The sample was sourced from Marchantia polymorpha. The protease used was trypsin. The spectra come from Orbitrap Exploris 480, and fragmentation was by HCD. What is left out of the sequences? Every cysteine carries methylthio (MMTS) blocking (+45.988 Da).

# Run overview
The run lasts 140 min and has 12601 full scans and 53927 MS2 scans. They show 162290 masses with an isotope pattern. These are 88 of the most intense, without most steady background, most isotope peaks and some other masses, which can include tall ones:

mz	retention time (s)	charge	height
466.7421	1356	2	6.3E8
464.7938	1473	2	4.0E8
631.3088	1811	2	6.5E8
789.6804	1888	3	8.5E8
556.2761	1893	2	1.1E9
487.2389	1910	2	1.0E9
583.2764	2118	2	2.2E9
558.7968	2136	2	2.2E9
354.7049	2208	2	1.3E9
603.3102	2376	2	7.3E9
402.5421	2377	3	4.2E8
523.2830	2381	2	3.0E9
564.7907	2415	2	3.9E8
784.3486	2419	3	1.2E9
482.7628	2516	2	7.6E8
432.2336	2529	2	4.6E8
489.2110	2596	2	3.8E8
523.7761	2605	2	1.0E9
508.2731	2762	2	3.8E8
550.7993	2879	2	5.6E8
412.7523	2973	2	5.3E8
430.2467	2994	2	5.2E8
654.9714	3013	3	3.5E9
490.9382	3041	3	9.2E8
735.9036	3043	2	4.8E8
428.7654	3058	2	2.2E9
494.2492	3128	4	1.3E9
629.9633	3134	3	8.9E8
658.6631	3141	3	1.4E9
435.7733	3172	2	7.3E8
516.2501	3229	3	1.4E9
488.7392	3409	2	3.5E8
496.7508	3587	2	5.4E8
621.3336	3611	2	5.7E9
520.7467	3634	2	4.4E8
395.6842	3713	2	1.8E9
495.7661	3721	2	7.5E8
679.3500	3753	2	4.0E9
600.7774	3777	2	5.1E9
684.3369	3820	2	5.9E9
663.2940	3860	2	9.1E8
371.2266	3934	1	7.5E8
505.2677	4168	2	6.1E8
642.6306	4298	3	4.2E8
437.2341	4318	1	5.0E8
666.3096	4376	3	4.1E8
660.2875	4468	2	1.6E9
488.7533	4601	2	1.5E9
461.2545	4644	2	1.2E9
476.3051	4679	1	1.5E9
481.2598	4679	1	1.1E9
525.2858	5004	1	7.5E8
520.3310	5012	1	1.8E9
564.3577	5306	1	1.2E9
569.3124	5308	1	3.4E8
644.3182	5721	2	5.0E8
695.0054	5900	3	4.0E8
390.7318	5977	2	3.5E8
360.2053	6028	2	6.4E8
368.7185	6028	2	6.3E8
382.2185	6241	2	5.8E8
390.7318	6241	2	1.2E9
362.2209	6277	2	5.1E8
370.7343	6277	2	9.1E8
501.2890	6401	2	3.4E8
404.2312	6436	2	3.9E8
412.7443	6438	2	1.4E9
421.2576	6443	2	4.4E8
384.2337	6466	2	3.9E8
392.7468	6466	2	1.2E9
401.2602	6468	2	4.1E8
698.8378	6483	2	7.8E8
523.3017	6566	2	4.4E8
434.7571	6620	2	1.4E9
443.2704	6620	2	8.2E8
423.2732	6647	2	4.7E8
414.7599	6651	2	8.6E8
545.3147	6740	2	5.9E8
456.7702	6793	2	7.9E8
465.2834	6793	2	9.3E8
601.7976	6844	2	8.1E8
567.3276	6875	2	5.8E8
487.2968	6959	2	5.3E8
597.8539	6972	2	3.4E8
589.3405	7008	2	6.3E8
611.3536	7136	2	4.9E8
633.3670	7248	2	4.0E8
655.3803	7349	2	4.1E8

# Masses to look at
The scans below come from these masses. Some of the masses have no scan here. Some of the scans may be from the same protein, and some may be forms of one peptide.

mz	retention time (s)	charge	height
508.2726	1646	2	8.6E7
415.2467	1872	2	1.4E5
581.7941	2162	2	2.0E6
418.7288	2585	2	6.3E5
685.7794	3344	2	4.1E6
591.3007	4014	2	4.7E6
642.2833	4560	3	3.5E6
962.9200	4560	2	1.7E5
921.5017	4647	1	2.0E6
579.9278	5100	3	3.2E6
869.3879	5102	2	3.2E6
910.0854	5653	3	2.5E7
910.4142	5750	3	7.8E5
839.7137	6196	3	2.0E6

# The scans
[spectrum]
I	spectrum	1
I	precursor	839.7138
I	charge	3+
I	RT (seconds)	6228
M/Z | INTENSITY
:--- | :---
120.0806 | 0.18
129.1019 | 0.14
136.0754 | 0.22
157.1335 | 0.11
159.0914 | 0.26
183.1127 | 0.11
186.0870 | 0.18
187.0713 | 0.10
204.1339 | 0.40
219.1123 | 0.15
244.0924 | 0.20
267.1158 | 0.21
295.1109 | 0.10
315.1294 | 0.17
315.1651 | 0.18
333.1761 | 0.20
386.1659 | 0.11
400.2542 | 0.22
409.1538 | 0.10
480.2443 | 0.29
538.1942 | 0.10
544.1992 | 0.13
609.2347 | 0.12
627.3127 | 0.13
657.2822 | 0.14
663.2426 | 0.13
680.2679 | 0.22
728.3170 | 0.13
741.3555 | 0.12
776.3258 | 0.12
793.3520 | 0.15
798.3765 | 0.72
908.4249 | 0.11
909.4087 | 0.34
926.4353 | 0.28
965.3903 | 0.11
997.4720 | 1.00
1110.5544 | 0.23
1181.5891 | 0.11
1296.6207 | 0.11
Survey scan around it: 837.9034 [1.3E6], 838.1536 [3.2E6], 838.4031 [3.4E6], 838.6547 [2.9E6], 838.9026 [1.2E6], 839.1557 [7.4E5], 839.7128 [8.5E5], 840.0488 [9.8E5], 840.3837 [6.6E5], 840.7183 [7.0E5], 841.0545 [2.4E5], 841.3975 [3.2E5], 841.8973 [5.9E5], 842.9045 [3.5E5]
Fragment ions: y2 204.1339, y3 333.1761, y4 480.2443, y5 627.3127, y6 741.3555, y7 798.3765, y8 926.4353, y9 997.4720, y10 1110.5544, y11 1181.5891, y12 1296.6207, b2 295.1109, b3 409.1538, b4 538.1942, b5 609.2347, b6 680.2679, b7 793.3520, y1-18 129.1019, y3-18 315.1651, y8-18 908.4249, y8-17 909.4087, b6-17 663.2426, b7-17 776.3258, a2 267.1158, int(AN) 186.0870, int(DA) 187.0713, int(NE) 244.0924, int(NEA) 315.1294, int(NEAA) 386.1659, imm(F) 120.0806, imm(Y) 136.0754
Proposed sequence: YMNEAALGDANADAIAQGNFFEGK
Match confidence: 99%
Other contenders: nothing close
From: Ribulose bisphosphate carboxylase/oxygenase activase, chloroplastic (AXG93_3242s1460, A0A176WIP6)

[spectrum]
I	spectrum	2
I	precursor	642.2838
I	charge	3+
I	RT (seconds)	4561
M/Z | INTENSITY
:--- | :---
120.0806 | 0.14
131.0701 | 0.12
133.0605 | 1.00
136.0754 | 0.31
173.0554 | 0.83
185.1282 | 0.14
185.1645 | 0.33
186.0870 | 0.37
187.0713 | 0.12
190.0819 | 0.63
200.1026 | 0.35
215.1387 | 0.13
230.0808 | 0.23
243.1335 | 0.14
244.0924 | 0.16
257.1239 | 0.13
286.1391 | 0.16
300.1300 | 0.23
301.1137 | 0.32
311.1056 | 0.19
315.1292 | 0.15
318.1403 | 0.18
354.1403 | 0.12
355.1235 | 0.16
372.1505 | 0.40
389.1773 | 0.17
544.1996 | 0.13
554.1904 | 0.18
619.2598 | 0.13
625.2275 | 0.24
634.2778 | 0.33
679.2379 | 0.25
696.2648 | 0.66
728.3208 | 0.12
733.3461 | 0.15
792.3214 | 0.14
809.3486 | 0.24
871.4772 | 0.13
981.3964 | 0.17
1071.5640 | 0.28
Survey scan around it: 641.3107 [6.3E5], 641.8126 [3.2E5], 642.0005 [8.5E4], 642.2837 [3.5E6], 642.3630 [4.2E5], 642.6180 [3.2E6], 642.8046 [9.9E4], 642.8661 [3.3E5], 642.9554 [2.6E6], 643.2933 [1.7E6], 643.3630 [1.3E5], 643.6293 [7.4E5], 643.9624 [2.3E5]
Fragment ions: y1 133.0605, y2 190.0819, y3 318.1403, y4 389.1773, b2 311.1056, b4 554.1904, b5 625.2275, b6 696.2648, b7 809.3486, b9 981.3964, y2-17 173.0554, y3-18 300.1300, y3-17 301.1137, y4-17 372.1505, b6-17 679.2379, b7-17 792.3214, int(AL) 185.1282, int(AN) 186.0870, int(DA) 187.0713, int(AQ) 200.1026, int(NE) 244.0924, int(ANA) 257.1239, int(LGD) 286.1391, int(NEA) 315.1292, imm(Y) 136.0754
Proposed sequence: YM(ox)NEAALGDANADAIAQGN
Match confidence: 99%
Other contenders: nothing close
From: Ribulose bisphosphate carboxylase/oxygenase activase, chloroplastic (AXG93_3242s1460, A0A176WIP6)

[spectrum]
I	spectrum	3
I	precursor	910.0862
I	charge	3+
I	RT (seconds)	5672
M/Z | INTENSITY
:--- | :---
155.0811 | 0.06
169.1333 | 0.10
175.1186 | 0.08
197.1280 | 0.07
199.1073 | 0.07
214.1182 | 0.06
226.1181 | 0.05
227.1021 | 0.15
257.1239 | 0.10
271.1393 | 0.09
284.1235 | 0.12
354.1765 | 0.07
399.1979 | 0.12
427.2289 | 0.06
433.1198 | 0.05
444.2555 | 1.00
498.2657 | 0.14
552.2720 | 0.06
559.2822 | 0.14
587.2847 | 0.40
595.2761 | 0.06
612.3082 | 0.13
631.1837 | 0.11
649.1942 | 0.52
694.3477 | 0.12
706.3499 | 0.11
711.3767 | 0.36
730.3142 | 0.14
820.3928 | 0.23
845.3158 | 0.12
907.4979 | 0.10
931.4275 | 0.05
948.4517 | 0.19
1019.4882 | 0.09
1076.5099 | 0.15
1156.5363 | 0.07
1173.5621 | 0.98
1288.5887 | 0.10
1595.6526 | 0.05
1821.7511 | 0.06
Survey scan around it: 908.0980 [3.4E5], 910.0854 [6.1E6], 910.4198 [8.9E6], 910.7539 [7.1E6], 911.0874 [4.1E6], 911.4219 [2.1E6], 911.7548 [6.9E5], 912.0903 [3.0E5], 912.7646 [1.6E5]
Fragment ions: y1 175.1186, y4 444.2555, y5 559.2822, y6 706.3499, y7 820.3928, y8 948.4517, y9 1019.4882, y10 1076.5099, y11 1173.5621, y11^2 587.2847, y12 1288.5887, y15 1595.6526, y17 1821.7511, b3 271.1393, b4 399.1979, b5 498.2657, b6 612.3082, b7 711.3767, b9 907.4979, y4-17 427.2289, y4-17^2 214.1182, y8-17 931.4275, y11-17 1156.5363, b6-17 595.2761, b7-17 694.3477, int(PG) 155.0811, int(VP-28) 169.1333, int(VP) 197.1280, int(PT) 199.1073, int(PGA) 226.1181, int(PE) 227.1021, int(QQ) 257.1239, int(PEG) 284.1235, int(PGAQ) 354.1765, int(PEGC) 433.1198, int(PEGCTD) 649.1942
Proposed sequence: AAQQVNVPVPEGCTDPGAQNFDPTAR
Match confidence: 99%
Other contenders: nothing close
From: Ribulose bisphosphate carboxylase/oxygenase activase, chloroplastic (AXG93_3242s1460, A0A176WIP6)

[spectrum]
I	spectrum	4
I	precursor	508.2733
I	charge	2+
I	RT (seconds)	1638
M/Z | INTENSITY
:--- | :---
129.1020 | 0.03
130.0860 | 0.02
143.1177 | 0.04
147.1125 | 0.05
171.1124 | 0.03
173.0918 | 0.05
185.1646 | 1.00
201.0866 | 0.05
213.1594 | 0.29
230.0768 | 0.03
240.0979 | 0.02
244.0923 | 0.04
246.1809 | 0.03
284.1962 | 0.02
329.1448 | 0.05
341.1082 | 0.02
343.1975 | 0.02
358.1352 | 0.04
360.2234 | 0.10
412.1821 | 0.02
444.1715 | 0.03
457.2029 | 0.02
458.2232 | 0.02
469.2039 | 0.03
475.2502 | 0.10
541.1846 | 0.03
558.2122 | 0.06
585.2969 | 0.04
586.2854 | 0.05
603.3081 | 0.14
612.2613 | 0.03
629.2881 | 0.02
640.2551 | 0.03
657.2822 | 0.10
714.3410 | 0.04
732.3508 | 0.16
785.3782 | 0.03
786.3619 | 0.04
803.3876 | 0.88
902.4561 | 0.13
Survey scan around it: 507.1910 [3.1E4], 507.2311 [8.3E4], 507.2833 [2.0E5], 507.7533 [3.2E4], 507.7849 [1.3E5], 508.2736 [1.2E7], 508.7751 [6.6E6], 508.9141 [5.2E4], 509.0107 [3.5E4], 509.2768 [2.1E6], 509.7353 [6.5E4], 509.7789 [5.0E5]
Fragment ions: y1 147.1125, y2 246.1809, y3 360.2234, y4 475.2502, y5 603.3081, y6 732.3508, y7 803.3876, y8 902.4561, b2 213.1594, b3 284.1962, y1-18 129.1020, y1-17 130.0860, y3-17 343.1975, y4-17 458.2232, y5-18 585.2969, y5-17 586.2854, y6-18 714.3410, y7-18 785.3782, y7-17 786.3619, a2 185.1646, int(VA-28) 143.1177, int(VA) 171.1124, int(AE-28) 173.0918, int(AE) 201.0866, int(DN) 230.0768, int(QD) 244.0923, int(AEQ) 329.1448, int(QDN) 358.1352, int(AEQD) 444.1715, int(QDNV) 457.2029
Proposed sequence: LVAEQDNVK
Match confidence: 99%
Other contenders: nothing close
From: Ribulose bisphosphate carboxylase/oxygenase activase, chloroplastic (AXG93_3242s1460, A0A176WIP6)

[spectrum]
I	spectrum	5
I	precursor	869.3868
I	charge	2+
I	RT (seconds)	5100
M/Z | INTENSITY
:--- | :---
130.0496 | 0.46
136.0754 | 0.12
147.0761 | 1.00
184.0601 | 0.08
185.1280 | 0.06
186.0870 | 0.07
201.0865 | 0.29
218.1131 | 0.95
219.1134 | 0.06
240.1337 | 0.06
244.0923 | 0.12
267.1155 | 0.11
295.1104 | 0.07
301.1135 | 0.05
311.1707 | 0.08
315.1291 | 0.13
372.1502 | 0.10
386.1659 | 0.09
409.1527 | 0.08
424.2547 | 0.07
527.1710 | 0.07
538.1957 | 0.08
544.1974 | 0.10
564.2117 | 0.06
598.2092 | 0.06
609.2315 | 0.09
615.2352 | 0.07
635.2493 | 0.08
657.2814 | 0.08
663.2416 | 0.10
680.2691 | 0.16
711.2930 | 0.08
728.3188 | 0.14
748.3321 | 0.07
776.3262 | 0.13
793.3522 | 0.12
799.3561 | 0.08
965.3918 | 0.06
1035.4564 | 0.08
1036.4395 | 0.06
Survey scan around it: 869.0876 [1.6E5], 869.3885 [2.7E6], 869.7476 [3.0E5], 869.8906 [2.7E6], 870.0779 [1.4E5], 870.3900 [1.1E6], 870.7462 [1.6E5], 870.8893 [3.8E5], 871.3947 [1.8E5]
Compared with scan 1, the neutral mass is about 779.36 Da lighter. The peaks in common include that scan's b2, b3, b4, b5, b6 and b7. Moved by the same mass: that scan's y8 to 147.0761 (y1 here), y9 to 218.1131 (y2 here).
Fragment ions: y1 147.0761, y2 218.1131, b2 295.1104, b3 409.1527, b4 538.1957, b5 609.2315, b6 680.2691, b7 793.3522, b9 965.3918, b10 1036.4395, y1-17 130.0496, y2-17 201.0865, b6-17 663.2416, b7-17 776.3262, a2 267.1155, int(AL) 185.1280, int(AN) 186.0870, int(NE) 244.0923, int(DAN) 301.1135, int(NEA) 315.1291, int(DANA) 372.1502, int(NEAA) 386.1659, imm(Y) 136.0754
Proposed sequence: YMNEAALGDANADAIAQ
Match confidence: 99%
Other contenders: nothing close
From: Ribulose bisphosphate carboxylase/oxygenase activase, chloroplastic (AXG93_3242s1460, A0A176WIP6)

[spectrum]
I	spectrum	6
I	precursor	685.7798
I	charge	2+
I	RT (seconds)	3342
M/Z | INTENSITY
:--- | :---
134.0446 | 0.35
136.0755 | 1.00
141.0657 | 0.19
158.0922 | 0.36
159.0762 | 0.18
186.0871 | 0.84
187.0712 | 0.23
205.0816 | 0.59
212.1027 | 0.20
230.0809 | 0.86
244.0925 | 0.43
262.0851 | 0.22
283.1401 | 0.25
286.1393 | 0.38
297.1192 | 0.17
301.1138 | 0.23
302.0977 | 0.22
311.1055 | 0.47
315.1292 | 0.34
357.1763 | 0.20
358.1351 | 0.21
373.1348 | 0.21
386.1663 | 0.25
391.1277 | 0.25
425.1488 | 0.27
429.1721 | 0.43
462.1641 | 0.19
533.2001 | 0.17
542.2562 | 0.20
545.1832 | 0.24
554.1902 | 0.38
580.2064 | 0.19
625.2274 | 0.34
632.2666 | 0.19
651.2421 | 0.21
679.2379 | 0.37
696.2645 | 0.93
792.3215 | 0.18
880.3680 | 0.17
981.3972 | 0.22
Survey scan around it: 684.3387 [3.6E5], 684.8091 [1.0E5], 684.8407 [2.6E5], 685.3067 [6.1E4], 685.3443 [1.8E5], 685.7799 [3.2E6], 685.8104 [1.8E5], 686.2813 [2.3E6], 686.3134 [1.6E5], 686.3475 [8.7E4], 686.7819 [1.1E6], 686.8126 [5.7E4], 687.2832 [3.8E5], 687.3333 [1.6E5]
Relative to scan 2, the neutral mass is about 554.28 Da lighter. Shared peaks include scan 2's b2, b4, b5, b6 and b9.
Fragment ions: y1 134.0446, y2 205.0816, b2 311.1055, b3 425.1488, b4 554.1902, b5 625.2274, b6 696.2645, b9 981.3972, y2-18 187.0712, y3-18 301.1138, y3-17 302.0977, y4-17 373.1348, y6-17 545.1832, b6-64 632.2666, b6-17 679.2379, b7-17 792.3215, int(AN-28) 158.0922, int(AN) 186.0871, int(NE) 244.0925, int(M(ox)N) 262.0851, int(LGD) 286.1393, int(NEA-18) 297.1192, int(NEA) 315.1292, int(ALGD) 357.1763, int(GDAN) 358.1351, int(NEAA) 386.1663, int(M(ox)NE) 391.1277, int(M(ox)NEA) 462.1641, imm(Y) 136.0755
Proposed sequence: YM(ox)NEAALGDANAD
Match confidence: 99%
Other contenders: nothing close
From: Ribulose bisphosphate carboxylase/oxygenase activase, chloroplastic (AXG93_3242s1460, A0A176WIP6)

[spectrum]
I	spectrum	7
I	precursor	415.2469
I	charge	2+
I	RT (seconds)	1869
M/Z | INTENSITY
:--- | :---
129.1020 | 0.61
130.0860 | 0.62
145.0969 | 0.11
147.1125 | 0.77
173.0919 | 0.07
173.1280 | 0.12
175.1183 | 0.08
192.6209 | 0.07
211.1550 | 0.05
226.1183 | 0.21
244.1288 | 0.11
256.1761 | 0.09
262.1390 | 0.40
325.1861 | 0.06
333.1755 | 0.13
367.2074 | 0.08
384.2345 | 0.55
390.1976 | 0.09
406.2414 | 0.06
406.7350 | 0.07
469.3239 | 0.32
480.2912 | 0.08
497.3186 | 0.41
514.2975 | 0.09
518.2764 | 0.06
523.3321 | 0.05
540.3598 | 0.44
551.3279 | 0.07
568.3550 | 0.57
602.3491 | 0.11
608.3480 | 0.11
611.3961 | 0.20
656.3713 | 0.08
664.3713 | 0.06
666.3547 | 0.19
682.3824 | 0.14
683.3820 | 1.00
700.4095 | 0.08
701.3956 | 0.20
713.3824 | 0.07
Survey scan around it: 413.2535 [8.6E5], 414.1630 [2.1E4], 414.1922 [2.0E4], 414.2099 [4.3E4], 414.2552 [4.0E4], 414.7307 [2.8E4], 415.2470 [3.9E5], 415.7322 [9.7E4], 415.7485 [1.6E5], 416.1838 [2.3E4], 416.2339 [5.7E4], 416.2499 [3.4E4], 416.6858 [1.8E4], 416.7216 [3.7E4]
Fragment ions: y1 147.1125, y2 262.1390, y3 333.1755, b2 256.1761, b3 384.2345, b4 497.3186, b5 568.3550, b6 683.3820, y1-18 129.1020, y1-17 130.0860, y2-18 244.1288, b3-17 367.2074, b4-17 480.2912, b5-17 551.3279, b6-17 666.3547, a4 469.3239, a5 540.3598, precursor-18^2 406.2414, precursor-17^2 406.7350
Proposed sequence: RVQLADK
Match confidence: 99%
Other contenders: nothing close
From: Ribulose bisphosphate carboxylase/oxygenase activase, chloroplastic (AXG93_3242s1460, A0A176WIP6)

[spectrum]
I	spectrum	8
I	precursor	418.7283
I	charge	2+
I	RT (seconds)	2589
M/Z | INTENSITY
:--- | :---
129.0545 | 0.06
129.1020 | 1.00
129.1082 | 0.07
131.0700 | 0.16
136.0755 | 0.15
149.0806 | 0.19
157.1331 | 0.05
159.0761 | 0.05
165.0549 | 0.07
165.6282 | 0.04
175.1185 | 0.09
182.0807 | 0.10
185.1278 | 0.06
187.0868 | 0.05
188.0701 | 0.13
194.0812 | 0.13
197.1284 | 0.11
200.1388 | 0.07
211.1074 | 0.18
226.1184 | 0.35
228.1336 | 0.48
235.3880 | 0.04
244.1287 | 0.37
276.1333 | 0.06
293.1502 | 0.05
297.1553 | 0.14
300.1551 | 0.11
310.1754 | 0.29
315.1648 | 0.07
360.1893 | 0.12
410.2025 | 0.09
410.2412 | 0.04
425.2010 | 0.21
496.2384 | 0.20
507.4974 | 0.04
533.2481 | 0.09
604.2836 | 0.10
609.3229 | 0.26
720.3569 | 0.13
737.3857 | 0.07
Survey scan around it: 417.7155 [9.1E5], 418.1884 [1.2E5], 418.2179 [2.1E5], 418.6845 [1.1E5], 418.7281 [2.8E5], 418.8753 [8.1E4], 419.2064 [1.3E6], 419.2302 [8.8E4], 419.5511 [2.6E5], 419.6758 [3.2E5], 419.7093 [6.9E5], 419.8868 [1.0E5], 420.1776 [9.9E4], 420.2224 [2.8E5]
Fragment ions: y1 182.0807, y2 310.1754, y3 425.2010, y4 496.2384, y5 609.3229, y6 737.3857, b2 228.1336, y2-17 293.1502, y6-17 720.3569, y6-18^2 360.1893, b2-17 211.1074, a2 200.1388, int(LAD) 300.1551, int(ADK) 315.1648, imm(Y) 136.0755
Proposed sequence: VQLADKY
Match confidence: 99%
Other contenders: nothing close
From: Ribulose bisphosphate carboxylase/oxygenase activase, chloroplastic (AXG93_3242s1460, A0A176WIP6)

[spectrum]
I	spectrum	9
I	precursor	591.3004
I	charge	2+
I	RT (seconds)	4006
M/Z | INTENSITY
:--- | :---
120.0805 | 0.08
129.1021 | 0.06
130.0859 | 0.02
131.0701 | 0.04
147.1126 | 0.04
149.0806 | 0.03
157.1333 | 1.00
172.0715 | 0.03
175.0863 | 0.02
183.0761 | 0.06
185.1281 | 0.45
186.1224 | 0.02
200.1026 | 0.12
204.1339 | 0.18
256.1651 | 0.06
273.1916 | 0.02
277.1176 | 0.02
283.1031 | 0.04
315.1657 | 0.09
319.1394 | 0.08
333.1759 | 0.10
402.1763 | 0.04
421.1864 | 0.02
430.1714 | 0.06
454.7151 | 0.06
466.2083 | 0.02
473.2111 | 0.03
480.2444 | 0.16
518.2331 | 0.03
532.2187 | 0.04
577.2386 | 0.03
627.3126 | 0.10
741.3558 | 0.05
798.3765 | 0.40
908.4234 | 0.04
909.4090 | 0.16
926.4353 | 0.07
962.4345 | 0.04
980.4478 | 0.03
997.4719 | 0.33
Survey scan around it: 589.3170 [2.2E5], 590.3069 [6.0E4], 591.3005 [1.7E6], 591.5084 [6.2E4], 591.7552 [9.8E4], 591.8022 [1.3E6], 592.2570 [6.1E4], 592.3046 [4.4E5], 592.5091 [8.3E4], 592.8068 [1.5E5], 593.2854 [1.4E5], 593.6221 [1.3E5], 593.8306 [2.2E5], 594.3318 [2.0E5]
Relative to scan 1, this peptide measures about 1335.53 Da lighter. The peaks in common include that scan's y2, y3, y4, y5, y6, y7, y8 and y9.
Fragment ions: y1 147.1126, y2 204.1339, y3 333.1759, y4 480.2444, y5 627.3126, y6 741.3558, y7 798.3765, y8 926.4353, y9 997.4719, b2 185.1281, b3 256.1651, y1-18 129.1021, y1-17 130.0859, y2-18 186.1224, y3-18 315.1657, y8-18 908.4234, y8-17 909.4090, y8-18^2 454.7151, y9-17 980.4478, a2 157.1333, int(GN) 172.0715, int(AQ) 200.1026, int(FE) 277.1176, int(GNF) 319.1394, int(GNFF) 466.2083, imm(F) 120.0805
Proposed sequence: AIAQGNFFEGK
Match confidence: 99%
Other contenders: nothing close
From: Ribulose bisphosphate carboxylase/oxygenase activase, chloroplastic (AXG93_3242s1460, A0A176WIP6)

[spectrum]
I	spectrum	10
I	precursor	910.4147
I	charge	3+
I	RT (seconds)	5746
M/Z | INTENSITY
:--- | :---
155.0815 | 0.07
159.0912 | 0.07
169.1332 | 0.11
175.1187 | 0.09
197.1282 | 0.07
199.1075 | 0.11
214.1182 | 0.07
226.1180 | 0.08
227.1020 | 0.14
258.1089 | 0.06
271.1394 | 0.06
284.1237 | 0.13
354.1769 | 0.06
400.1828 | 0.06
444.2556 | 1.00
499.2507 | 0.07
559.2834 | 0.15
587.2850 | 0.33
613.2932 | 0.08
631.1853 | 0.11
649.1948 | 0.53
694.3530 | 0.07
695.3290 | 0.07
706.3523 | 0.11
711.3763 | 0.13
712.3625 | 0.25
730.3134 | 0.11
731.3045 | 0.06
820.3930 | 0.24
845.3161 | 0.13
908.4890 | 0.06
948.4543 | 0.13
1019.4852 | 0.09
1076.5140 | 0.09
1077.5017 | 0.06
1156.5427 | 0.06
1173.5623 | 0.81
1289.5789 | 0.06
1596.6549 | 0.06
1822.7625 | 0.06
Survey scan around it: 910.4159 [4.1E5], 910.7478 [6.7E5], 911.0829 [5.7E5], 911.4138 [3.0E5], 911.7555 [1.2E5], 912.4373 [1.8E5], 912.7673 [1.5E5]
Relative to scan 3, the neutral mass is about 0.99 Da heavier. Recurring here: that scan's y5, y6, y7, y8, y9, y10, y11 and y11^2. Moved by the same mass: scan 3's b4 to 400.1828, b5 to 499.2507, b6 to 613.2932, b7 to 712.3625, b9 to 908.4890.
Fragment ions: y1 175.1187, y4 444.2556, y5 559.2834, y6 706.3523, y7 820.3930, y8 948.4543, y9 1019.4852, y10 1076.5140, y11 1173.5623, y11^2 587.2850, y13^2 695.3290, b3 271.1394, b4 400.1828, b5 499.2507, b6 613.2932, b7 712.3625, b9 908.4890, y4-17^2 214.1182, y11-17 1156.5427, b7-18 694.3530, int(PG) 155.0815, int(VP-28) 169.1332, int(VP) 197.1282, int(PT) 199.1075, int(PGA) 226.1180, int(PE) 227.1020, int(QQ(deam)) 258.1089, int(PEG) 284.1237, int(PGAQ) 354.1769, int(PEGCTD) 649.1948
Proposed sequence: AAQQ(deam)VNVPVPEGCTDPGAQNFDPTAR
Match confidence: 90%
Other contenders: AAQ(deam)QVNVPVPEGCTDPGAQNFDPTAR (5%)
From: Ribulose bisphosphate carboxylase/oxygenase activase, chloroplastic (AXG93_3242s1460, A0A176WIP6)

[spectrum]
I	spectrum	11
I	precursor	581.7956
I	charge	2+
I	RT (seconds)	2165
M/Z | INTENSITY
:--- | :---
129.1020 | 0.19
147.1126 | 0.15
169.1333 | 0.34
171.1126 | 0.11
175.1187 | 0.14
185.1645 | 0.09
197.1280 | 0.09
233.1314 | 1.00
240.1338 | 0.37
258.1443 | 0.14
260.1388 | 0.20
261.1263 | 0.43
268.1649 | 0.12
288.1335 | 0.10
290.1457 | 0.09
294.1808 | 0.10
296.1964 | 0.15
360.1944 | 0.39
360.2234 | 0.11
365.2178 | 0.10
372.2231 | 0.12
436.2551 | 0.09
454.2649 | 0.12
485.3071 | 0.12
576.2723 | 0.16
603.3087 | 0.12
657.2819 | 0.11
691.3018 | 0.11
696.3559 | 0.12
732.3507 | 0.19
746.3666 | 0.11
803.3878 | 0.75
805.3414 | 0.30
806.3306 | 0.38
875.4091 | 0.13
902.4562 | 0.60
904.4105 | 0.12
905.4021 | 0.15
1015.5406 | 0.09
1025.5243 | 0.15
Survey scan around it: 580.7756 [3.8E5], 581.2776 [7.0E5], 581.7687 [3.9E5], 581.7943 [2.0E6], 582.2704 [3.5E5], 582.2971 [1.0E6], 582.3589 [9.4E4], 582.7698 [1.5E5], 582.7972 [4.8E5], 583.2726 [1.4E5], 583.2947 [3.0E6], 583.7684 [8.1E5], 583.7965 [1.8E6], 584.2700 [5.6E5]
Against scan 4, this peptide measures about 147.04 Da heavier. Shared peaks include that scan's y1, y3, y5, y6, y7 and y8. Moved by the same mass: that scan's b2 to 360.1944 (b3 here).
Fragment ions: y1 147.1126, y3 360.2234, y5 603.3087, y6 732.3507, y7 803.3878, y8 902.4562, y9 1015.5406, b2 261.1263, b3 360.1944, y1-18 129.1020, b2-64 197.1280, b3-64 296.1964, a2 233.1314, int(VA) 171.1126
Proposed sequence: M(ox)LVAEQDNVK
Match confidence: 90%
Other contenders: nothing close
From: Ribulose bisphosphate carboxylase/oxygenase activase, chloroplastic (AXG93_3242s1460, A0A176WIP6)

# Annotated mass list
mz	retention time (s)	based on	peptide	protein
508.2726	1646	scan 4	LVAEQDNVK	Ribulose bisphosphate carboxylase/oxygenase activase, chloroplastic (A0A176WIP6)
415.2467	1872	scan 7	RVQLADK	Ribulose bisphosphate carboxylase/oxygenase activase, chloroplastic (A0A176WIP6)
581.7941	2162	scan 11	M(ox)LVAEQDNVK	Ribulose bisphosphate carboxylase/oxygenase activase, chloroplastic (A0A176WIP6)
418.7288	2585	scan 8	VQLADKY	Ribulose bisphosphate carboxylase/oxygenase activase, chloroplastic (A0A176WIP6)
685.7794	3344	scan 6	YM(ox)NEAALGDANAD	Ribulose bisphosphate carboxylase/oxygenase activase, chloroplastic (A0A176WIP6)
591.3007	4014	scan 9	AIAQGNFFEGK	Ribulose bisphosphate carboxylase/oxygenase activase, chloroplastic (A0A176WIP6)
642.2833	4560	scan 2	YM(ox)NEAALGDANADAIAQGN	Ribulose bisphosphate carboxylase/oxygenase activase, chloroplastic (A0A176WIP6)
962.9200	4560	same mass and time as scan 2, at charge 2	YM(ox)NEAALGDANADAIAQGN	Ribulose bisphosphate carboxylase/oxygenase activase, chloroplastic (A0A176WIP6)
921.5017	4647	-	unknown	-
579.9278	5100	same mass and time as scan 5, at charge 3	YMNEAALGDANADAIAQ	Ribulose bisphosphate carboxylase/oxygenase activase, chloroplastic (A0A176WIP6)
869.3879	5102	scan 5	YMNEAALGDANADAIAQ	Ribulose bisphosphate carboxylase/oxygenase activase, chloroplastic (A0A176WIP6)
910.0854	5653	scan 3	AAQQVNVPVPEGCTDPGAQNFDPTAR	Ribulose bisphosphate carboxylase/oxygenase activase, chloroplastic (A0A176WIP6)
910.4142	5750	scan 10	AAQQ(deam)VNVPVPEGCTDPGAQNFDPTAR (site uncertain)	Ribulose bisphosphate carboxylase/oxygenase activase, chloroplastic (A0A176WIP6)
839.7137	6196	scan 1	YMNEAALGDANADAIAQGNFFEGK	Ribulose bisphosphate carboxylase/oxygenase activase, chloroplastic (A0A176WIP6)

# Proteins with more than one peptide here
- Scans 1, 2, 3, 4, 5, 6, 7, 8, 9, 10 and 11: 10 peptides of Ribulose bisphosphate carboxylase/oxygenase activase, chloroplastic (AXG93_3242s1460, A0A176WIP6). These scans cover residues 400-466 of its 479 residues.